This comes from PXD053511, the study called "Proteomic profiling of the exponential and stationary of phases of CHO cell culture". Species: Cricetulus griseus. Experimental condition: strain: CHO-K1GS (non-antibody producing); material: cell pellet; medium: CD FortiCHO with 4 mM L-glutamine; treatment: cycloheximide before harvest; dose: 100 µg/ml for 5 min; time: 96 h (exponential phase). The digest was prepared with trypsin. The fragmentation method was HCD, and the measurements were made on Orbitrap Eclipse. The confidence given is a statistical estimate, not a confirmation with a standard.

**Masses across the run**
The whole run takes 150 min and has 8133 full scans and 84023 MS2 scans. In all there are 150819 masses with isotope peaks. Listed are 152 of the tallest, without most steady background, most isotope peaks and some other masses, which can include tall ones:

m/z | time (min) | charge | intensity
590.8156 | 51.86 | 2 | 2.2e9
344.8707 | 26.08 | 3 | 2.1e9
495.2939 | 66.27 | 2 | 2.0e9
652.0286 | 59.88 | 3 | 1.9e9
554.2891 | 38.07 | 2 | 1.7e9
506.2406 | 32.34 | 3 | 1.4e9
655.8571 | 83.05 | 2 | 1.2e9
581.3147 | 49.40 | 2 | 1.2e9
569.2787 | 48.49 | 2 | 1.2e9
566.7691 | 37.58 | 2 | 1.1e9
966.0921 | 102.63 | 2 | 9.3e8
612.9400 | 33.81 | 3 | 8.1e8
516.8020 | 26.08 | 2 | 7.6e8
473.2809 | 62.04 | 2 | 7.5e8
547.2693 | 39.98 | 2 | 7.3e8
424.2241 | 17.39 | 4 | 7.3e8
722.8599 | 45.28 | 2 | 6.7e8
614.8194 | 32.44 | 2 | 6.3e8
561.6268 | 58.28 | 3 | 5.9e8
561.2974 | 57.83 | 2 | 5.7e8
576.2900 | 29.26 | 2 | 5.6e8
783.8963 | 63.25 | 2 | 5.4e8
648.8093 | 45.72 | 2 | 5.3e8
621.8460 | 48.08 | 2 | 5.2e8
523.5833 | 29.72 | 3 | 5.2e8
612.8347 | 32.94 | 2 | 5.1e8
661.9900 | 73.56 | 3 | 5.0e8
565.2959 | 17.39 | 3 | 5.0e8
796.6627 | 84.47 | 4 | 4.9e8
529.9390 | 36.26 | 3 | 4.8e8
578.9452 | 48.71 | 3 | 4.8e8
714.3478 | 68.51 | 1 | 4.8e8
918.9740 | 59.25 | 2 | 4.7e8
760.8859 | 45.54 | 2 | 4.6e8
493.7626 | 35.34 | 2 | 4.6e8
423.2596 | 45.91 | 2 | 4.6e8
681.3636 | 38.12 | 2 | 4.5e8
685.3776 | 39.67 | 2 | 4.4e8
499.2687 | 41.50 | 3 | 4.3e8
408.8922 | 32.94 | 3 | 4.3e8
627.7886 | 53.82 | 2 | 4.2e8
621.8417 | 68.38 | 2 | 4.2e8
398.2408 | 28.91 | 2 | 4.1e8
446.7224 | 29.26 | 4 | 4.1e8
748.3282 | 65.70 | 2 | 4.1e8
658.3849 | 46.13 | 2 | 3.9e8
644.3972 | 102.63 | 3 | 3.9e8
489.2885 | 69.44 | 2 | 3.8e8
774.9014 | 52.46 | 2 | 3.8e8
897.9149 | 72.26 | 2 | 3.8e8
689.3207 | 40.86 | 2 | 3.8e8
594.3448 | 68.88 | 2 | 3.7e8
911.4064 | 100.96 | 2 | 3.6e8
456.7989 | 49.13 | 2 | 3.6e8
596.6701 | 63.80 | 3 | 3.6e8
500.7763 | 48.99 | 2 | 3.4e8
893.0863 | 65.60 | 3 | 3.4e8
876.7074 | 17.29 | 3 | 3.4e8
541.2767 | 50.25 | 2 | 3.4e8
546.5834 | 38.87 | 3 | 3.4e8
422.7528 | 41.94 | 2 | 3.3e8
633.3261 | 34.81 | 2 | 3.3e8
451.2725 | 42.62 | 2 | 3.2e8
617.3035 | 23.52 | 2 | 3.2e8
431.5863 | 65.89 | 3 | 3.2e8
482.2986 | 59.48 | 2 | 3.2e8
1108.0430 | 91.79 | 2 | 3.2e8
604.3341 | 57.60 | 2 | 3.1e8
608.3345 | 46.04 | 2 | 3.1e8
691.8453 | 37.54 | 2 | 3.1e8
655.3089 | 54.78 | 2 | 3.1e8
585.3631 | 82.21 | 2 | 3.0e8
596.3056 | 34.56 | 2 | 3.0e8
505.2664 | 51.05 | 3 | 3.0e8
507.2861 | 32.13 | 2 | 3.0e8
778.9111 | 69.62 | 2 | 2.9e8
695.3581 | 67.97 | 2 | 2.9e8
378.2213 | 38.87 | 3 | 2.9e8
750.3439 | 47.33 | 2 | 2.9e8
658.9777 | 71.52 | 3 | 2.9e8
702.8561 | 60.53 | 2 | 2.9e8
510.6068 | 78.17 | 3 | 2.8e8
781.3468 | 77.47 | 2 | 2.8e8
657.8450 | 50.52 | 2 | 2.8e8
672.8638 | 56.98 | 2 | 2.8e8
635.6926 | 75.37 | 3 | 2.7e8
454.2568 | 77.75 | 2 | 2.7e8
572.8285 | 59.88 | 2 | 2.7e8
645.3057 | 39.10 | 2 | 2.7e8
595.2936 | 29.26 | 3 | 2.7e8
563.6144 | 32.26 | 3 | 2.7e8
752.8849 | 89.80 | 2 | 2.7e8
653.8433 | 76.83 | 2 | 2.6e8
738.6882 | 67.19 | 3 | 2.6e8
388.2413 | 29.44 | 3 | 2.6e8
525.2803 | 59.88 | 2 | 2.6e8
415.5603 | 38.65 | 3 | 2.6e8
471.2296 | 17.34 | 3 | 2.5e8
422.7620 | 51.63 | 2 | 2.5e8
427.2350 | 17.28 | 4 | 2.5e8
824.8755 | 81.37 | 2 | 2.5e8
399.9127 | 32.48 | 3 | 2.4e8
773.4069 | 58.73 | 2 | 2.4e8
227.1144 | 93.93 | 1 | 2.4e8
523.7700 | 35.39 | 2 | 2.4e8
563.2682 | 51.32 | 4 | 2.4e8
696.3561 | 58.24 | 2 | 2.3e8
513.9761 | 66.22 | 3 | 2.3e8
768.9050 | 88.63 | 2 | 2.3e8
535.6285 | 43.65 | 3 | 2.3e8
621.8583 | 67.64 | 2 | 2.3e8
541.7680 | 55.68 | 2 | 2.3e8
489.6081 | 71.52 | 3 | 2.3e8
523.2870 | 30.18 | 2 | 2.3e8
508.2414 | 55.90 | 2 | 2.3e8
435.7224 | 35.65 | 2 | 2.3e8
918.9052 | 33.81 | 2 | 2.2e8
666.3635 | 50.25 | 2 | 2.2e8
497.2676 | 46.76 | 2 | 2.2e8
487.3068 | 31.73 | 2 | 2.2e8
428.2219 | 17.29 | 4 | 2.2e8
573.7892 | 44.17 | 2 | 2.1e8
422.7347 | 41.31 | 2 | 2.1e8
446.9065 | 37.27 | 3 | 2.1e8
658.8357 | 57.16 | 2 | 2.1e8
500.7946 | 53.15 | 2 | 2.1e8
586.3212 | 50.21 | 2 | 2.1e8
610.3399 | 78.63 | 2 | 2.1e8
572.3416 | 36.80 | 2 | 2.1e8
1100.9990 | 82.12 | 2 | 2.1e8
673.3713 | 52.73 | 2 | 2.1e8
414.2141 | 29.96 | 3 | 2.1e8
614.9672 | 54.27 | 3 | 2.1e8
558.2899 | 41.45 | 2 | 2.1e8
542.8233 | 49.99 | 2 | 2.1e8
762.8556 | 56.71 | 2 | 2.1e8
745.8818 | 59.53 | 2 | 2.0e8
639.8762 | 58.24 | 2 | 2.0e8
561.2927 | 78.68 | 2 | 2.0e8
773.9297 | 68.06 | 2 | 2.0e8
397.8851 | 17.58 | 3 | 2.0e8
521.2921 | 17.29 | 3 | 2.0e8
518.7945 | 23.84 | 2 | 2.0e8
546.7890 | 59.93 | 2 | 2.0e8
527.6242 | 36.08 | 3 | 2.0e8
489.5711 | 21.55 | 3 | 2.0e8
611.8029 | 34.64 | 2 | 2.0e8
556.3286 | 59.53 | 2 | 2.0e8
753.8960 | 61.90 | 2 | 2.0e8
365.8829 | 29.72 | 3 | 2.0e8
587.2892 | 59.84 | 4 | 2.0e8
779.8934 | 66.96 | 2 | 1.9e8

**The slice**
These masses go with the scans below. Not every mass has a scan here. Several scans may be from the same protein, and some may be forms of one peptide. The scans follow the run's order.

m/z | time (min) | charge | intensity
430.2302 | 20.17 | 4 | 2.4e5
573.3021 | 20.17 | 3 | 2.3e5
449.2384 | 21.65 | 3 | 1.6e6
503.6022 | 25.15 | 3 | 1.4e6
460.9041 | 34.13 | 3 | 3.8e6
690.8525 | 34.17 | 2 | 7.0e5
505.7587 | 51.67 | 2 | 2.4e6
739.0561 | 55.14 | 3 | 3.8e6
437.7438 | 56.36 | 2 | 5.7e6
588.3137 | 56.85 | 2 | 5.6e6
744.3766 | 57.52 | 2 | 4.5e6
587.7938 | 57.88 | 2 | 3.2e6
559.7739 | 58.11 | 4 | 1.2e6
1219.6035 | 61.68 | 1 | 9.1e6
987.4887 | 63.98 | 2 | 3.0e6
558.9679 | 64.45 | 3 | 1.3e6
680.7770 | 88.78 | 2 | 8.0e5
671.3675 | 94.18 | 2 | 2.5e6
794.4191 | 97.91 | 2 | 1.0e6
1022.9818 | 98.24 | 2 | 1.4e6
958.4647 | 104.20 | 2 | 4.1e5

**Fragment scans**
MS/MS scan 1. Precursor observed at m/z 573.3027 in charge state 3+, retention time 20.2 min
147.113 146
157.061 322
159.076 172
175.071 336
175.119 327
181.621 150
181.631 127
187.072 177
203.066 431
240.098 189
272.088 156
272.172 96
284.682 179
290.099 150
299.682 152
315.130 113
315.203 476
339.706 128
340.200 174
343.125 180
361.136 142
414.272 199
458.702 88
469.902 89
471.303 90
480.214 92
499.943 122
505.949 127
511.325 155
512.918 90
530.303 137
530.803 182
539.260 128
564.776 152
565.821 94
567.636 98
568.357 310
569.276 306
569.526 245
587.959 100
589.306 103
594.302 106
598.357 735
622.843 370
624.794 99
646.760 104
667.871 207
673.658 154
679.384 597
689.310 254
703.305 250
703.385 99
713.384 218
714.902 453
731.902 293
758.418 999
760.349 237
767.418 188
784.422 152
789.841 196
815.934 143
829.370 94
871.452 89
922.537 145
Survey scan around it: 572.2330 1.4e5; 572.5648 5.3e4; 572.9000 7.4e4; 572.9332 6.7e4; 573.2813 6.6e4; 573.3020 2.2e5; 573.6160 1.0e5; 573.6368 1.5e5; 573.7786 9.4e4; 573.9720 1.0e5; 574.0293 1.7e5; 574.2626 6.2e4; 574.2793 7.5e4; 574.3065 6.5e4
Fragment assignments: 147.113 y1; 315.203 y3; 414.272 y4; 511.325 y5; 922.537 y9; 530.303 y10^2; 565.821 y11^2; 622.843 y12^2; 679.384 y13^2; 714.902 y14^2; 758.418 y15^2; 505.949 y15^3; 815.934 y16^2; 203.066 b2; 290.099 b3; 361.136 b4; 272.088 b3-H2O; 343.125 b4-H2O; 175.071 a2; 159.076 SA internal
Matches: {"SDSALNAHGPEKPVPAK": "confident, 99%"}
Source protein: DNA topoisomerase 2-alpha (TOP2A, P41515)

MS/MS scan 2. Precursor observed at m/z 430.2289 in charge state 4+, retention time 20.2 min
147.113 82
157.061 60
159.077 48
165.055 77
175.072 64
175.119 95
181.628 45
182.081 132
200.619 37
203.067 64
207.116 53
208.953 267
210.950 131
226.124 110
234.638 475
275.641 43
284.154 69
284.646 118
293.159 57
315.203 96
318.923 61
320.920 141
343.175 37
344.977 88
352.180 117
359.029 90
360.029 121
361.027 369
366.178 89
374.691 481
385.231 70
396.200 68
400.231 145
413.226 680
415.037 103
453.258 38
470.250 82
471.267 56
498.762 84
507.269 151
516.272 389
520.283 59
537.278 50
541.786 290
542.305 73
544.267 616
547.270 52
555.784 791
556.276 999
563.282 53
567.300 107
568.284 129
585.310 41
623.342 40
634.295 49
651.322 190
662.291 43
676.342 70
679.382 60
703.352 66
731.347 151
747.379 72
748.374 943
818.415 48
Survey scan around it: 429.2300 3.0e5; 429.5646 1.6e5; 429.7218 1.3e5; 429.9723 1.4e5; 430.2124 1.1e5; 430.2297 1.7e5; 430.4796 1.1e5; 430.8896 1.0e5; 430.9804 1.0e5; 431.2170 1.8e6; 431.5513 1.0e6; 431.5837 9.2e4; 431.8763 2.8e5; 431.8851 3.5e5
Same neutral mass as scan 1, at another charge and at about the same time. Recurring here: scan 1's b2, y1, y3 and y13^2.
Fragment assignments: 147.113 y1; 315.203 y3; 679.382 y13^2; 453.258 y13^3; 203.067 b2; 175.072 a2
Matches: {"SDSALNAHGPEKPVPAK": "fairly confident, 90%"}
Source protein: DNA topoisomerase 2-alpha (TOP2A, P41515)

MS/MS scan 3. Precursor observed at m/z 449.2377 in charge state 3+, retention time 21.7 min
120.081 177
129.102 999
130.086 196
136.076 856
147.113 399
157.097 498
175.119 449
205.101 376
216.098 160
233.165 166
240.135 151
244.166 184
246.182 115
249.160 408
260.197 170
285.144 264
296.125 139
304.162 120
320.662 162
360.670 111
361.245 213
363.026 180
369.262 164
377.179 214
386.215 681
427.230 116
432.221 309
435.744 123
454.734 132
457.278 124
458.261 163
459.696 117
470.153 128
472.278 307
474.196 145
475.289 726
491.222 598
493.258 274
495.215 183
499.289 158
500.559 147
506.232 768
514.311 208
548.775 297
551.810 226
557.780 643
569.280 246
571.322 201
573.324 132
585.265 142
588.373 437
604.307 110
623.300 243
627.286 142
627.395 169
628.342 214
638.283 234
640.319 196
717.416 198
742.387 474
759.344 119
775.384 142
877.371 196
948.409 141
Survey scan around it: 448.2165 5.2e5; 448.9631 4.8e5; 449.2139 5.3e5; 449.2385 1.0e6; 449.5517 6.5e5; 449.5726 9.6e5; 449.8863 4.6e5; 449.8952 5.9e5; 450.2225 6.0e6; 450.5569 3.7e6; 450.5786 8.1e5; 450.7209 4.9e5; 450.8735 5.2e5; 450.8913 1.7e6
Fragment assignments: 147.113 y1; 260.197 y2; 361.245 y3; 475.289 y4; 588.373 y5; 717.416 y6; 551.810 y9^2; 129.102 y1-H2O; 130.086 y1-NH3; 457.278 y4-H2O; 458.261 y4-NH3; 216.098 a2
Matches: {"NEKEQELNTLK": "confident, 99%"}
Source protein: DNA topoisomerase 2-alpha (TOP2A, P41515)

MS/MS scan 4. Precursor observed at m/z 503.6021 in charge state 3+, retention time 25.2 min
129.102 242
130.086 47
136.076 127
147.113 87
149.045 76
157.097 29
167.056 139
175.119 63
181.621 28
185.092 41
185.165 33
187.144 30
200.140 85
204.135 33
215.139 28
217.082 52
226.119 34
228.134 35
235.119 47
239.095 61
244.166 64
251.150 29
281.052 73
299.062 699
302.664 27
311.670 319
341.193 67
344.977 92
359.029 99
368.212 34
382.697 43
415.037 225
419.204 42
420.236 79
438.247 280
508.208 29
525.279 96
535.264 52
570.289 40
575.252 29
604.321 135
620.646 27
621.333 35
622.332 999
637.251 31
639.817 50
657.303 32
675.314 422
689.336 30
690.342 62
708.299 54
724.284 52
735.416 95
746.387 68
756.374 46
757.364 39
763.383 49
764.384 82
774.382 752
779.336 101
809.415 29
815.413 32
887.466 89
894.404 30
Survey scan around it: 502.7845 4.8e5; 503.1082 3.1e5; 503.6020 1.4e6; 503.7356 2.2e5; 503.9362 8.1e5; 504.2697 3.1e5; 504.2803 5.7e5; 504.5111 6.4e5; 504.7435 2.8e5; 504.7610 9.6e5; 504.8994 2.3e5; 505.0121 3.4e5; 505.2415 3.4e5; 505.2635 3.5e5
Fragment assignments: 147.113 y1; 204.135 y2; 341.193 y3; 438.247 y4; 525.279 y5; 622.332 y6; 311.670 y6^2; 735.416 y7; 368.212 y7^2; 200.140 b2; 675.314 b6; 774.382 b7; 887.466 b8; 129.102 y1-H2O; 130.086 y1-NH3; 420.236 y4-H2O; 604.321 y6-H2O; 302.664 y6-H2O^2; 657.303 b6-H2O; 756.374 b7-H2O; 746.387 a7; 157.097 PS-CO internal; 185.092 PS internal; 217.082 SE internal; 235.119 PH internal; 419.204 PSPH internal
Matches: {"KAQMSEVLPSPHGK": "confident, 99%"}
Source protein: DNA topoisomerase 2-alpha (TOP2A, P41515)

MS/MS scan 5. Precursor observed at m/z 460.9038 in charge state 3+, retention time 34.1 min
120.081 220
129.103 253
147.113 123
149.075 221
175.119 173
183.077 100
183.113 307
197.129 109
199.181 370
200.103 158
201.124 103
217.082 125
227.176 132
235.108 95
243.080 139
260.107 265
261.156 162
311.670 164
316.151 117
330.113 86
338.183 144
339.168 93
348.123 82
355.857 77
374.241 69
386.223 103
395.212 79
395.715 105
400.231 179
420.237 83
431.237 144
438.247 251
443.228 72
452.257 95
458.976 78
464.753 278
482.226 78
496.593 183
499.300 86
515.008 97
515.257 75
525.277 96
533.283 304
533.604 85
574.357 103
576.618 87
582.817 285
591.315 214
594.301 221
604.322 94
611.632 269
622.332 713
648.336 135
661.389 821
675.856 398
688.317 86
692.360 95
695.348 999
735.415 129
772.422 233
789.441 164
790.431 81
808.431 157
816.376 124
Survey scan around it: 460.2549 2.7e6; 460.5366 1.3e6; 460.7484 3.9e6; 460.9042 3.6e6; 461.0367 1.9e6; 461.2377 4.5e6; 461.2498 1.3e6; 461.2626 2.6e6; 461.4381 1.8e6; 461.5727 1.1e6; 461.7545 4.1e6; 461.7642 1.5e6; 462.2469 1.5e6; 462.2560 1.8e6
Relative to scan 4, the neutral mass is about 128.09 Da lighter. Shared peaks include that scan's y1, y4, y5, y6, y6^2 and y7.
Fragment assignments: 147.113 y1; 438.247 y4; 525.277 y5; 622.332 y6; 311.670 y6^2; 735.415 y7; 200.103 b2; 129.103 y1-H2O; 420.237 y4-H2O; 604.322 y6-H2O; 183.077 b2-NH3
Matches: {"AQMSEVLPSPHGK": "confident, 99%"}
Source protein: DNA topoisomerase 2-alpha (TOP2A, P41515)
Probably mixed in: LLTYNAAR, 2+, precursor 461.26. Ions: 175.119 y1; 227.176 b2; 431.237 y4; 594.301 y5; 695.348 y6; 808.431 y7

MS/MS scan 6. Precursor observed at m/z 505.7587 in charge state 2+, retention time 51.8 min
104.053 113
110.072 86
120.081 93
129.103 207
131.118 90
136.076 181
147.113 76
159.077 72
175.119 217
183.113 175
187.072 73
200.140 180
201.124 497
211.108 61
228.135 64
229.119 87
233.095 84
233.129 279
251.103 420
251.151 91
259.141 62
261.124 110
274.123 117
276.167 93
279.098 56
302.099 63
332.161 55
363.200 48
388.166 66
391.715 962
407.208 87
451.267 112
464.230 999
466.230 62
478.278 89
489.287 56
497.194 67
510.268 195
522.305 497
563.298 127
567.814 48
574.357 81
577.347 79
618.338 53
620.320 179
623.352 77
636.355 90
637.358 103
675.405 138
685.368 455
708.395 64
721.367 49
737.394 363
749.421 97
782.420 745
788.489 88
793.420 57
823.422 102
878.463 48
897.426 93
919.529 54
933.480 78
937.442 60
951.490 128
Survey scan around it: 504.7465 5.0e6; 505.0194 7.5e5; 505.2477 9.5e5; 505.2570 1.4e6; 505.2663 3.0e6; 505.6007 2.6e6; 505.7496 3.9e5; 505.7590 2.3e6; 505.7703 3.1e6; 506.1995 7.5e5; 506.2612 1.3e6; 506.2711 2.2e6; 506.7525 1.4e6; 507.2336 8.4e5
Fragment assignments: 175.119 y1; 276.167 y2; 363.200 y3; 510.268 y4; 623.352 y5; 737.394 y6; 897.426 y7; 274.123 b2; 388.166 b3; 259.141 y2-NH3; 120.081 imm(F)
Matches: {"LC[Carbamidomethyl]NIFSTR": "fairly confident, 90%"}
Source protein: DNA topoisomerase 2-alpha (TOP2A, P41515)
Probably mixed in: NLLHVTDTGVGMTR, 3+, precursor 505.27. Ions: 228.135 b2; 407.208 y3; 464.230 y4; 478.278 b4; 563.298 y5; 577.347 b5; 620.320 y6; 721.367 y7; 793.420 b7; 937.442 y9; 951.490 b9

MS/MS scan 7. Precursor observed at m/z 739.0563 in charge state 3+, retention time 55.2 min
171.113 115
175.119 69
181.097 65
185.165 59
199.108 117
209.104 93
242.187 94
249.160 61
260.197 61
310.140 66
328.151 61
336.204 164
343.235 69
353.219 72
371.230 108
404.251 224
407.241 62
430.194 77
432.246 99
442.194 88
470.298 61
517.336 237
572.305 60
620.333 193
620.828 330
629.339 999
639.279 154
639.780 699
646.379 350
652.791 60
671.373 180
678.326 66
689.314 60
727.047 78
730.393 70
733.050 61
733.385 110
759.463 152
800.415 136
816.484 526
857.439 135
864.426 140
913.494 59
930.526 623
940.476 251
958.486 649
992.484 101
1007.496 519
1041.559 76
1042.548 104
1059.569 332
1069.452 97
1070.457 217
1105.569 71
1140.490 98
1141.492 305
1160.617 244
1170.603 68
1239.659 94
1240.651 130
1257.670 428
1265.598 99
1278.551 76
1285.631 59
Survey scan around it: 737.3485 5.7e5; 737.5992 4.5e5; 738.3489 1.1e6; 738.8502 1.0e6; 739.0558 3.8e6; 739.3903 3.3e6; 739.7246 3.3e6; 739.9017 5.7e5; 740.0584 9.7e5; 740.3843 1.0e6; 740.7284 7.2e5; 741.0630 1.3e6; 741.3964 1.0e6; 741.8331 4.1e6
Fragment assignments: 260.197 y2; 404.251 y4; 517.336 y5; 646.379 y6; 759.463 y7; 816.484 y8; 930.526 y9; 1059.569 y10; 1160.617 y11; 1257.670 y12; 629.339 y12^2; 242.187 b2; 572.305 b5; 671.373 b6; 800.415 b7; 857.439 b8; 958.486 b9; 1285.631 b12; 371.230 y7-H2O^2; 913.494 y9-NH3; 1041.559 y10-H2O; 1042.548 y10-NH3; 1239.659 y12-H2O; 1240.651 y12-NH3; 620.333 y12-H2O^2; 620.828 y12-NH3^2; 940.476 b9-H2O; 733.050 prec-H2O^3; 733.385 prec-NH3^3; 171.113 GL internal; 181.097 TP-H2O internal; 199.108 TP internal; 310.140 PTE-H2O internal; 328.151 PTE internal; 430.194 SENV internal; 442.194 PTEN internal
Matches: {"IKSENVEGTPTENGLELGSLK": "confident, 98%"}
Source protein: DNA topoisomerase 2-alpha (TOP2A, P41515)
Probably mixed in: VVHAFDMEDLGDK, 2+, precursor 738.35. Ions: 336.204 b3; 407.241 b4; 432.246 y4; 1069.452 y9; 1140.490 y10

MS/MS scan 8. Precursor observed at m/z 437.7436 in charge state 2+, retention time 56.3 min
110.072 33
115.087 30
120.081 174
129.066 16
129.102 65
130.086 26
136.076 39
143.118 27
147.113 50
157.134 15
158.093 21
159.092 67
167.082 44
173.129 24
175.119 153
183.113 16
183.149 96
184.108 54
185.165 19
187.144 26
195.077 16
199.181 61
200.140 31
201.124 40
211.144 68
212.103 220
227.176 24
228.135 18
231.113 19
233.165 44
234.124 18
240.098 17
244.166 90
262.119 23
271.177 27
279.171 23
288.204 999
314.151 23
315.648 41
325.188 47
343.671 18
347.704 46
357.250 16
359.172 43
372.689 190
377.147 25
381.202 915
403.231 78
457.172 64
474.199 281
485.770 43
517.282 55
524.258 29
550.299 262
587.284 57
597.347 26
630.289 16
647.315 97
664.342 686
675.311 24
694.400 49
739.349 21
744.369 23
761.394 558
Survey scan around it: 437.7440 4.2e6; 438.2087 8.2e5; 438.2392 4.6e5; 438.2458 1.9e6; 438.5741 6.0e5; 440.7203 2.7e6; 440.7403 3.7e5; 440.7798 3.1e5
Fragment assignments: 175.119 y1; 288.204 y2; 403.231 y3; 550.299 y4; 664.342 y5; 761.394 y6; 381.202 y6^2; 211.144 b2; 325.188 b3; 587.284 b5; 158.093 y1-NH3; 271.177 y2-NH3; 647.315 y5-NH3; 744.369 y6-NH3; 372.689 y6-NH3^2; 183.149 a2; 184.108 PN-CO internal; 212.103 PN internal; 234.124 NF-CO internal; 262.119 NF internal; 359.172 PNF internal; 377.147 NFD internal; 474.199 PNFD internal; 120.081 imm(F)
Matches: {"IPNFDIR": "confident, 99%"}
Source protein: DNA topoisomerase 2-alpha (TOP2A, P41515)

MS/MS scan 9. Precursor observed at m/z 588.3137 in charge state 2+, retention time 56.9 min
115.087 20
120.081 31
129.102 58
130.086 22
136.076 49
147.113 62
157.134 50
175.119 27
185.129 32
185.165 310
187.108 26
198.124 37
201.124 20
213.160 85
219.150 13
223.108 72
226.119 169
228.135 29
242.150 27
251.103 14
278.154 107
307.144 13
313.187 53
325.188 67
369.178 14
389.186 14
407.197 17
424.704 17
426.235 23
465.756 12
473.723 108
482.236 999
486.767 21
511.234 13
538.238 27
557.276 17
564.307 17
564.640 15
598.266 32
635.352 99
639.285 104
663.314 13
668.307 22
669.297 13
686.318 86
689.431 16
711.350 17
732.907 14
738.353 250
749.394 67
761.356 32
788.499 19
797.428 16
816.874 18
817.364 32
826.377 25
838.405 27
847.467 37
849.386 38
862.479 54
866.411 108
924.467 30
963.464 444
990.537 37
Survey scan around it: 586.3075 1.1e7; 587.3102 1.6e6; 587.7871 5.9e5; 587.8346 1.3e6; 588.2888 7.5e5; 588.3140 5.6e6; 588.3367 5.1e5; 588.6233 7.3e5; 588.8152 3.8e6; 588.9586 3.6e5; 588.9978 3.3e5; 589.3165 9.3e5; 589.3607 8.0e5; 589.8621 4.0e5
Fragment assignments: 147.113 y1; 278.154 y2; 407.197 y3; 538.238 y4; 639.285 y5; 738.353 y6; 866.411 y7; 963.464 y8; 482.236 y8^2; 213.160 b2; 129.102 y1-H2O; 130.086 y1-NH3; 389.186 y3-H2O; 849.386 y7-NH3; 424.704 y7-H2O^2; 473.723 y8-NH3^2; 185.165 a2; 198.124 PQ-CO internal; 201.124 VT internal; 226.119 PQ internal; 228.135 QV internal; 325.188 PQV internal; 426.235 PQVT internal; 557.276 PQVTM internal; 686.318 PQVTME internal
Matches: {"VIPQVTMEMK": "confident, 99%"}
Source protein: DNA topoisomerase 2-alpha (TOP2A, P41515)

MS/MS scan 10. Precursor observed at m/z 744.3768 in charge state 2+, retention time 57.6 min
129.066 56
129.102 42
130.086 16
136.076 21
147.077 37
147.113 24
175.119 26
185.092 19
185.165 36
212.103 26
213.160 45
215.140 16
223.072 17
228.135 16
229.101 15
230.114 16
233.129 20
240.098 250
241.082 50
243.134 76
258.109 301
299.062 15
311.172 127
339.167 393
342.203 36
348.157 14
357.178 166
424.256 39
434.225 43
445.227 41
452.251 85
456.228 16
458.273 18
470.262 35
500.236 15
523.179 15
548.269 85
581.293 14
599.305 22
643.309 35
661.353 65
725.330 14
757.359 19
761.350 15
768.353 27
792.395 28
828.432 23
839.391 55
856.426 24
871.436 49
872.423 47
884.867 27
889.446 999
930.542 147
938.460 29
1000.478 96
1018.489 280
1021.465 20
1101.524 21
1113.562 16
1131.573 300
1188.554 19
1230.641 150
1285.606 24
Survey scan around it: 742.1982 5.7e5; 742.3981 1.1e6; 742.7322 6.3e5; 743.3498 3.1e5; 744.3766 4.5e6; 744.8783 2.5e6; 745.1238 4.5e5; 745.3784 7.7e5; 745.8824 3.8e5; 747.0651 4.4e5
Fragment assignments: 147.113 y1; 434.225 y4; 548.269 y5; 661.353 y6; 792.395 y7; 889.446 y8; 445.227 y8^2; 1018.489 y9; 1131.573 y10; 1230.641 y11; 258.109 b2; 357.178 b3; 470.262 b4; 599.305 b5; 129.102 y1-H2O; 130.086 y1-NH3; 871.436 y8-H2O; 872.423 y8-NH3; 1000.478 y9-H2O; 1113.562 y10-H2O; 240.098 b2-H2O; 241.082 b2-NH3; 339.167 b3-H2O; 452.251 b4-H2O; 581.293 b5-H2O; 230.114 a2; 185.165 VL-CO internal; 213.160 VL internal; 215.140 LE-CO internal; 228.135 QV internal; 229.101 PM internal; 243.134 LE internal; 342.203 VLE internal; 456.228 PMLN internal
Matches: {"EQVLEPMLNGTEK": "confident, 99%"}
Source protein: DNA topoisomerase 2-alpha (TOP2A, P41515)

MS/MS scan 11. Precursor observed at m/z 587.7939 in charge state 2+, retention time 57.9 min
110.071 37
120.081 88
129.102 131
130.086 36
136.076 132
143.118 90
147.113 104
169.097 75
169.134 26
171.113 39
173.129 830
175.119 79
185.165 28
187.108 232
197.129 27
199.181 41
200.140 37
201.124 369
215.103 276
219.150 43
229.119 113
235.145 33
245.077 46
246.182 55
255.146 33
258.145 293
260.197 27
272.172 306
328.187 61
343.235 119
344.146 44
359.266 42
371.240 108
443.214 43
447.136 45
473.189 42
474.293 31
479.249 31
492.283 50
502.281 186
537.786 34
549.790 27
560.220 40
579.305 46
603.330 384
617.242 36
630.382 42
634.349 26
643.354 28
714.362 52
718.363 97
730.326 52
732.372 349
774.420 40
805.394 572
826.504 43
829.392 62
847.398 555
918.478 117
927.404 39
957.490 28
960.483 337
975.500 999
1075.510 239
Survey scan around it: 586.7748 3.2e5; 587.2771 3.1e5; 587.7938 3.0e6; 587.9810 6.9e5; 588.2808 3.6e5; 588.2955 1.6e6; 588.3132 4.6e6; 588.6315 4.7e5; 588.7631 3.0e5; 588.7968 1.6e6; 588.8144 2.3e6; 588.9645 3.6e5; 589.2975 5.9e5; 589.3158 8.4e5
Fragment assignments: 175.119 y1; 272.172 y2; 371.240 y3; 502.281 y4; 603.330 y5; 732.372 y6; 847.398 y7; 960.483 y8; 1075.510 y9; 215.103 b2; 328.187 b3; 443.214 b4; 255.146 y2-NH3; 714.362 y6-H2O; 829.392 y7-H2O; 187.108 a2; 344.146 DLD internal; 473.189 DLDE internal
Matches: {"VDLDETMVPR": "confident, 99%"}
Source protein: DNA topoisomerase 2-alpha (TOP2A, P41515)
Probably mixed in: SLGLSDEDIVK, 2+, precursor 588.31. Ions: 147.113 y1; 201.124 b2; 246.182 y2; 258.145 b3; 359.266 y3; 474.293 y4; 718.363 y6; 805.394 y7; 918.478 y8; 975.500 y9

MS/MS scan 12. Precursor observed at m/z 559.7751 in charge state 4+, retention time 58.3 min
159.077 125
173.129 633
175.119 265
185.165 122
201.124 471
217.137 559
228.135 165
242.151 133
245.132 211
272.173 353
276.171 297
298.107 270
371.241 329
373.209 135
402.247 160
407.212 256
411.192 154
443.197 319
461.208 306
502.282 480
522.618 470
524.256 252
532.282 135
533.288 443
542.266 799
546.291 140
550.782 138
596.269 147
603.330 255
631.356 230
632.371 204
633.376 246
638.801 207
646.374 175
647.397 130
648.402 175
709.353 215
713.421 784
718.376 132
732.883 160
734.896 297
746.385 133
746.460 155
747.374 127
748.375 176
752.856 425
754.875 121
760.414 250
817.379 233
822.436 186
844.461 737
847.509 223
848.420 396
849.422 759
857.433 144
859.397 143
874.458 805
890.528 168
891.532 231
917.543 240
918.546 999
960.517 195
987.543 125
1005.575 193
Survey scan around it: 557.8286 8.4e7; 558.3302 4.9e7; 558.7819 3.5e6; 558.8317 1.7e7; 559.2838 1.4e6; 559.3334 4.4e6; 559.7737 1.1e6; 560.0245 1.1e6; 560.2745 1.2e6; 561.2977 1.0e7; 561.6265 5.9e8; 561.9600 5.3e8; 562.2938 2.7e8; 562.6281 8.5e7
Compared with scan 11, this peptide measures about 1061.50 Da heavier. The peaks in common include that scan's y1, y2, y3, y4 and y5.
Fragment assignments: 175.119 y1; 272.173 y2; 371.241 y3; 502.282 y4; 603.330 y5; 638.801 b11^2; 752.856 b13^2; 817.379 b14^2; 859.397 b15-NH3^2
Matches: {"SKGENQDFRVDLDETMVPR": "fairly confident, 90%"}
Source protein: DNA topoisomerase 2-alpha (TOP2A, P41515)

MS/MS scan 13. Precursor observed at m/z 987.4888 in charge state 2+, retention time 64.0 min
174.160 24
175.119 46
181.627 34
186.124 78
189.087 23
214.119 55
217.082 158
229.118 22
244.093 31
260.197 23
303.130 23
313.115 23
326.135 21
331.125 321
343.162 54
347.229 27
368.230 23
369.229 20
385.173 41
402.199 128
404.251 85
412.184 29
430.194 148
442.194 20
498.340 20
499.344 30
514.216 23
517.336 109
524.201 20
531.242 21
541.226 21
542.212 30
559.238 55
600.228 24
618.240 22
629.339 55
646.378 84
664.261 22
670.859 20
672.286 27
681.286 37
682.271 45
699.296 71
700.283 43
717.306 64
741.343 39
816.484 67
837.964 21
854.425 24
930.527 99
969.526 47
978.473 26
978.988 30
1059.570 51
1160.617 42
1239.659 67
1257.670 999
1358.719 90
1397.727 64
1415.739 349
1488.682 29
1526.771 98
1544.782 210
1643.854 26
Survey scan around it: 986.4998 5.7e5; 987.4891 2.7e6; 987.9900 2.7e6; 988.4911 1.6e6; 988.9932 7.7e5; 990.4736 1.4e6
Against scan 7, this peptide measures about 241.18 Da lighter. Recurring here: that scan's y5, y6, y8, y9, y10, y11, y12 and y12^2. Shifted by that mass: that scan's b5 to 331.125 (b3 here), b6 to 430.194 (b4 here), b7 to 559.238 (b5 here), b9 to 717.306 (b7 here).
Fragment assignments: 260.197 y2; 347.229 y3; 404.251 y4; 517.336 y5; 646.378 y6; 816.484 y8; 930.527 y9; 1059.570 y10; 1160.617 y11; 1257.670 y12; 629.339 y12^2; 1358.719 y13; 1415.739 y14; 1544.782 y15; 1643.854 y16; 217.082 b2; 331.125 b3; 430.194 b4; 559.238 b5; 717.306 b7; 1239.659 y12-H2O; 670.859 y13-H2O^2; 1397.727 y14-H2O; 1526.771 y15-H2O; 313.115 b3-H2O; 412.184 b4-H2O; 541.226 b5-H2O; 542.212 b5-NH3; 699.296 b7-H2O; 700.283 b7-NH3; 189.087 a2; 303.130 a3; 402.199 a4; 531.242 a5; 186.124 NV-CO internal; 214.119 NV internal; 229.118 VE internal; 244.093 EN internal; 343.162 ENV internal; 385.173 EGTP internal; 442.194 PTEN internal
Matches: {"SENVEGTPTENGLELGSLK": "confident, 99%"}
Source protein: DNA topoisomerase 2-alpha (TOP2A, P41515)

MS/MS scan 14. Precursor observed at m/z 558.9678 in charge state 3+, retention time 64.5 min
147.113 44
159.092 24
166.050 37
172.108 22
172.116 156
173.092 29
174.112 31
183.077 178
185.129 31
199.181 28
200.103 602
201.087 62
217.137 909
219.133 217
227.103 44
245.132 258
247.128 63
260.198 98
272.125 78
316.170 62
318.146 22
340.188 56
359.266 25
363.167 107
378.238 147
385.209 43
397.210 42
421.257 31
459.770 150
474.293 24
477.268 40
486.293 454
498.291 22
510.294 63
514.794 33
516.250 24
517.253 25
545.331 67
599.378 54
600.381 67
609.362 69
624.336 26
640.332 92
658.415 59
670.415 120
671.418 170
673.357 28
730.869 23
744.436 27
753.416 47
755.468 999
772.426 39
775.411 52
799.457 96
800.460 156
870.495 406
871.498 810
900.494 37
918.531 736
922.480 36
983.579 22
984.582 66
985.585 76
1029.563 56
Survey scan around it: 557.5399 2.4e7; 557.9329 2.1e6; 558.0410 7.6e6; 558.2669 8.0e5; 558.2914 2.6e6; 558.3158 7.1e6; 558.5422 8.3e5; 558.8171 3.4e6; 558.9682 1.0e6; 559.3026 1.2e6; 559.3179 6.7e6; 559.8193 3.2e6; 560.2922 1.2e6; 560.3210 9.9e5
Fragment assignments: 147.113 y1; 477.268 y5; 640.332 y6; 753.416 y7; 421.257 b4; 775.411 b7; 922.480 b8
Matches: {"LHGLPEQFLYGTATK": "fairly confident, 90%"}
Source protein: a variant or close relative of DNA topoisomerase 2-alpha (TOP2A, P41515)
Probably mixed in: MIAEAIPELK, 2+, precursor 557.81. Ions: 245.132 b2; 260.198 y2; 316.170 b3; 486.293 y4; 516.250 b5; 599.378 y5; 670.415 y6; 799.457 y7; 870.495 y8; 983.579 y9

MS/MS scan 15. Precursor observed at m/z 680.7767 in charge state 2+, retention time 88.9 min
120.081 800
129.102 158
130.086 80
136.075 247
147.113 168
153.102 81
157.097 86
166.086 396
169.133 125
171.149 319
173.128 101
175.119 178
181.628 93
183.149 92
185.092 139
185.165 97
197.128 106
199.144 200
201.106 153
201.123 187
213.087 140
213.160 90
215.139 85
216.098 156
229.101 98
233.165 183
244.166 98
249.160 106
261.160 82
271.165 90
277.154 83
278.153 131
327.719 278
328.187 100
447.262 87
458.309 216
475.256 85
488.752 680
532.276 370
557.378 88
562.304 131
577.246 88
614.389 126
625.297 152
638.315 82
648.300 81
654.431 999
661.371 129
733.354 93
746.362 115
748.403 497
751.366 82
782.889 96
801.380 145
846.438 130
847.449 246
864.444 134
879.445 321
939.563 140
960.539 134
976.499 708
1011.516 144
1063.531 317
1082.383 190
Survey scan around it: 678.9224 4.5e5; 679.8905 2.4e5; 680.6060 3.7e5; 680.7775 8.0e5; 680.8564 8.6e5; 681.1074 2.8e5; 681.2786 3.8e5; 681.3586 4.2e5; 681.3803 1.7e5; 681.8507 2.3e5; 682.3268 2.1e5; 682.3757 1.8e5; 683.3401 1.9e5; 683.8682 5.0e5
Fragment assignments: 166.086 y1; 277.154 b2; 1082.383 b9; 261.160 y2-H2O; 249.160 a2; 120.081 imm(F); 136.075 imm(Y)
Matches: {"YLEESDDDDLF": "fairly confident, 90%"}
Source protein: DNA topoisomerase 2-alpha (TOP2A, P41515)
Probably mixed in: VVSQYSSLLSPMSVNAVMK, 3+, precursor 680.69. Ions: 147.113 y1; 199.144 b2; 278.153 y2; 562.304 y5; 661.371 y6; 748.403 y7; 751.366 b7; 864.444 b8; 879.445 y8; 976.499 y9; 1063.531 y10

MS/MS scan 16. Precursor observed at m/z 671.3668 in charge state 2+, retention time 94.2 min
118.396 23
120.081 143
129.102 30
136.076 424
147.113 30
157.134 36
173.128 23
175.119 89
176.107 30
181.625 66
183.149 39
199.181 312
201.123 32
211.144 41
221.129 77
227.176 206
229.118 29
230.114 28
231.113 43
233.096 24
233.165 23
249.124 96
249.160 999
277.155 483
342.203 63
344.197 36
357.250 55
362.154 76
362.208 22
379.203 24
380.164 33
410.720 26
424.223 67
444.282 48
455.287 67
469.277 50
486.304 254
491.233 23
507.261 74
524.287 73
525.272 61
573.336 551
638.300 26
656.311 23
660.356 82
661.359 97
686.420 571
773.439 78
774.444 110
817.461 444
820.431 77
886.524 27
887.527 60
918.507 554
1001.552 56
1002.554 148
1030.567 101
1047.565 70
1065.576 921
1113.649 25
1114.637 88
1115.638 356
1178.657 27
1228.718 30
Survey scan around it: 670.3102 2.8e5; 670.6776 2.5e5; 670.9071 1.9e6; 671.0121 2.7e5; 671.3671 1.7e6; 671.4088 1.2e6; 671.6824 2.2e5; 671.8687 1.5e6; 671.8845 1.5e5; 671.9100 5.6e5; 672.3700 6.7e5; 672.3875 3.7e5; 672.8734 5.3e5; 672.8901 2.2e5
Fragment assignments: 175.119 y1; 486.304 y4; 573.336 y5; 686.420 y6; 817.461 y7; 918.507 y8; 1065.576 y9; 1178.657 y10; 277.155 b2; 424.223 b3; 525.272 b4; 656.311 b5; 469.277 y4-NH3; 1047.565 y9-H2O; 524.287 y9-H2O^2; 507.261 b4-H2O; 638.300 b5-H2O; 249.160 a2; 173.128 LS-CO internal; 183.149 PL-CO internal; 201.123 LS internal; 211.144 PL internal; 221.129 FT-CO internal; 231.113 FT-H2O internal; 233.096 TM internal; 249.124 FT internal; 344.197 IFT-H2O internal; 362.154 FTM-H2O internal; 362.208 IFT internal; 380.164 FTM internal; 120.081 imm(F); 136.076 imm(Y)
Matches: {"YIFTMLSPLTR": "confident, 99%"}
Source protein: DNA topoisomerase 2-alpha (TOP2A, P41515)
Probably mixed in: IILDLISESPIK, 2+, precursor 670.91. Ions: 147.113 y1; 227.176 b2; 357.250 y3; 444.282 y4; 455.287 b4; 660.356 y6; 773.439 y7; 886.524 y8; 1001.552 y9; 1114.637 y10

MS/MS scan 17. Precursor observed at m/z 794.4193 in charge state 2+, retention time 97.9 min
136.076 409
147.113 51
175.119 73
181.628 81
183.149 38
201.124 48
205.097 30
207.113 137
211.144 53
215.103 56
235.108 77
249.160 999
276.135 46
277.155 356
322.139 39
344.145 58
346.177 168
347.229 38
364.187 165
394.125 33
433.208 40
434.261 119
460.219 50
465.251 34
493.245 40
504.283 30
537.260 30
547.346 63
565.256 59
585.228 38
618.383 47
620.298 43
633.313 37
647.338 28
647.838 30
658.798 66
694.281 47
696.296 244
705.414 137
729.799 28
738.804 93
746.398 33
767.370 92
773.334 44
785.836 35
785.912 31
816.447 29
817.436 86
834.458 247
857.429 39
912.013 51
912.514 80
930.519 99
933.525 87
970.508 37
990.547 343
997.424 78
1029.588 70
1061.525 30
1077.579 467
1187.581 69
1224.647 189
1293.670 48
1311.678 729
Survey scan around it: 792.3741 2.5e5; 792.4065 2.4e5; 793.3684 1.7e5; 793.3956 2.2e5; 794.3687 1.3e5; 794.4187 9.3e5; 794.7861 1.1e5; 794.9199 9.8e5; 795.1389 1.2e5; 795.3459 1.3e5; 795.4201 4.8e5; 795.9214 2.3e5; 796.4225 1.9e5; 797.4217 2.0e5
Fragment assignments: 147.113 y1; 347.229 y3; 434.261 y4; 547.346 y5; 618.383 y6; 705.414 y7; 834.458 y8; 933.525 y9; 990.547 y10; 1077.579 y11; 1224.647 y12; 1311.678 y13; 277.155 b2; 364.187 b3; 816.447 y8-H2O; 817.436 y8-NH3; 1293.670 y13-H2O; 647.338 y13-H2O^2; 346.177 b3-H2O; 493.245 b4-H2O; 249.160 a2; 201.124 IS internal; 207.113 SF-CO internal; 235.108 SF internal; 322.139 SFS internal; 136.076 imm(Y); 647.838 y13-H2O^2 13C
Matches: {"YISFSGVESALSSLK": "confident, 99%"}
Source protein: E3 SUMO-protein ligase NSE2 (LOC103159000, A0A9J7GIM6)

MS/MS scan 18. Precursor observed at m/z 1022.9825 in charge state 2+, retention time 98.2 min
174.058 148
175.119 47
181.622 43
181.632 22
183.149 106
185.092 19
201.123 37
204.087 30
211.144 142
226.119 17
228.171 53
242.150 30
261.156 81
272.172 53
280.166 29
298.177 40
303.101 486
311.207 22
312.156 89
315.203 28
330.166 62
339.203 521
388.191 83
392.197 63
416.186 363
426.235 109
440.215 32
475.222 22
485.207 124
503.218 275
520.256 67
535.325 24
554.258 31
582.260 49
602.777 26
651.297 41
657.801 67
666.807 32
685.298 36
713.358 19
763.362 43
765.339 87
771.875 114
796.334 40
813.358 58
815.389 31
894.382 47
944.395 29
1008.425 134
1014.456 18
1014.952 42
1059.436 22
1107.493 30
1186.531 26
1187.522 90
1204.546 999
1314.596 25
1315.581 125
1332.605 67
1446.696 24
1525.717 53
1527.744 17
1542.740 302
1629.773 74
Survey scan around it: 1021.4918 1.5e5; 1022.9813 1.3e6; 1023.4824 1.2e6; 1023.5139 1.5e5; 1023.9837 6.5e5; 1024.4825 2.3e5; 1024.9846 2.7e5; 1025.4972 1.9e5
Fragment assignments: 261.156 y2; 392.197 y3; 520.256 y4; 651.297 y5; 765.339 y6; 894.382 y7; 1008.425 y8; 1107.493 y9; 1204.546 y10; 602.777 y10^2; 1332.605 y11; 666.807 y11^2; 1542.740 y13; 771.875 y13^2; 1629.773 y14; 815.389 y14^2; 174.058 b1; 303.101 b2; 416.186 b3; 503.218 b4; 713.358 b6; 1525.717 b13; 1186.531 y10-H2O; 1187.522 y10-NH3; 1314.596 y11-H2O; 1315.581 y11-NH3; 657.801 y11-H2O^2; 763.362 y13-NH3^2; 485.207 b4-H2O; 582.260 b5-H2O; 388.191 a3; 475.222 a4; 183.149 PL-CO internal; 185.092 SP internal; 201.123 LS internal; 211.144 PL internal; 226.119 QP internal; 242.150 LQ internal; 280.166 LSP-H2O internal; 298.177 LSP internal; 312.156 ELS-H2O internal; 330.166 ELS internal; 339.203 PLQ internal; 426.235 SPLQ internal; 440.215 PVNE internal; 535.325 PLQPV internal; 554.258 PVNEN internal; 685.298 PVNENM internal
Matches: {"[Acetyl]-MELSPLQPVNENMQMNK": "confident, 99%"}
Source protein: DNA topoisomerase 2-alpha (TOP2A, P41515)

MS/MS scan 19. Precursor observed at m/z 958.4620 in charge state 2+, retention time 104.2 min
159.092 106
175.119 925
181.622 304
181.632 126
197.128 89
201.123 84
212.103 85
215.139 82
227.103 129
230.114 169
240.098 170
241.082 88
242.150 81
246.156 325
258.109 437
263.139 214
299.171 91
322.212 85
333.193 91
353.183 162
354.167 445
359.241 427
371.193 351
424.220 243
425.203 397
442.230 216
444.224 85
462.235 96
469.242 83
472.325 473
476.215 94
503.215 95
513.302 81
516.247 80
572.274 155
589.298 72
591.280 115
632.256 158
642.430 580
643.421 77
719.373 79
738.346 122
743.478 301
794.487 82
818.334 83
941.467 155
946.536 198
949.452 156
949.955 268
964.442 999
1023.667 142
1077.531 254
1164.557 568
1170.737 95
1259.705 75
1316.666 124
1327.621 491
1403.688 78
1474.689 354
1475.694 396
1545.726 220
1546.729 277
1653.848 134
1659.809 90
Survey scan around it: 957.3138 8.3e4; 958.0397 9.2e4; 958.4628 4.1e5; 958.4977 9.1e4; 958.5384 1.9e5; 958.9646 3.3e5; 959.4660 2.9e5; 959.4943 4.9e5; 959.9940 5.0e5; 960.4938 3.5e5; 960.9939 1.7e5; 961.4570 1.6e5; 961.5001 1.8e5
Fragment assignments: 333.193 y2; 462.235 y3; 591.280 y4; 738.346 y5; 964.442 y7; 1077.531 y8; 1164.557 y9; 1327.621 y10; 1474.689 y11; 1545.726 y12; 258.109 b2; 371.193 b3; 442.230 b4; 589.298 b5; 444.224 y3-H2O; 240.098 b2-H2O; 241.082 b2-NH3; 353.183 b3-H2O; 354.167 b3-NH3; 424.220 b4-H2O; 425.203 b4-NH3; 572.274 b5-NH3; 230.114 a2; 949.452 prec-H2O^2; 949.955 prec-NH3^2; 201.123 SL internal; 227.103 PE internal; 503.215 PEFE internal; 632.256 PEFEE internal; 818.334 PEFEEW internal; 159.092 imm(W); 1475.694 y11 13C; 1546.729 y12 13C
Matches: {"QELAFYSLPEFEEWK": "confident, 99%"}
Source protein: DNA topoisomerase 2-alpha (TOP2A, P41515)

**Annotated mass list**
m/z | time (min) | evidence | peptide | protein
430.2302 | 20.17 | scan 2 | SDSALNAHGPEKPVPAK | TOP2A
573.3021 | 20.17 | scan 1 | SDSALNAHGPEKPVPAK | TOP2A
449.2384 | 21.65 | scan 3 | NEKEQELNTLK | TOP2A
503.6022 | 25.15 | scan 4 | KAQMSEVLPSPHGK | TOP2A
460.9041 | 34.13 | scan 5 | AQMSEVLPSPHGK | TOP2A
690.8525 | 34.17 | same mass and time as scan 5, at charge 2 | AQMSEVLPSPHGK | TOP2A
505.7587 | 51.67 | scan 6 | LC[Carbamidomethyl]NIFSTR | TOP2A
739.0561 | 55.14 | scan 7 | IKSENVEGTPTENGLELGSLK | TOP2A
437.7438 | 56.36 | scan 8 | IPNFDIR | TOP2A
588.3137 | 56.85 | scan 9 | VIPQVTMEMK | TOP2A
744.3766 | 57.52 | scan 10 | EQVLEPMLNGTEK | TOP2A
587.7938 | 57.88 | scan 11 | VDLDETMVPR | TOP2A
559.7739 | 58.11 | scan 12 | SKGENQDFRVDLDETMVPR | TOP2A
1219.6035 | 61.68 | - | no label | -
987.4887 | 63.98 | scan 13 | SENVEGTPTENGLELGSLK | TOP2A
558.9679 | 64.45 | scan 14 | LHGLPEQFLYGTATK | a variant or close relative of TOP2A
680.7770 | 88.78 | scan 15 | YLEESDDDDLF | TOP2A
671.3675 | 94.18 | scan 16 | YIFTMLSPLTR | TOP2A
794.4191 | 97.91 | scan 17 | YISFSGVESALSSLK | E3 SUMO-protein ligase NSE2 (A0A9J7GIM6)
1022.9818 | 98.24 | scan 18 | [Acetyl]-MELSPLQPVNENMQMNK | TOP2A
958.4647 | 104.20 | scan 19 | QELAFYSLPEFEEWK | TOP2A

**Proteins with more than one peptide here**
- Scans 1, 2, 3, 4, 5, 6, 7, 8, 9, 10, 11, 12, 13, 14, 15, 16, 18 and 19: 17 peptides of DNA topoisomerase 2-alpha (TOP2A, P41515) or of its close relatives.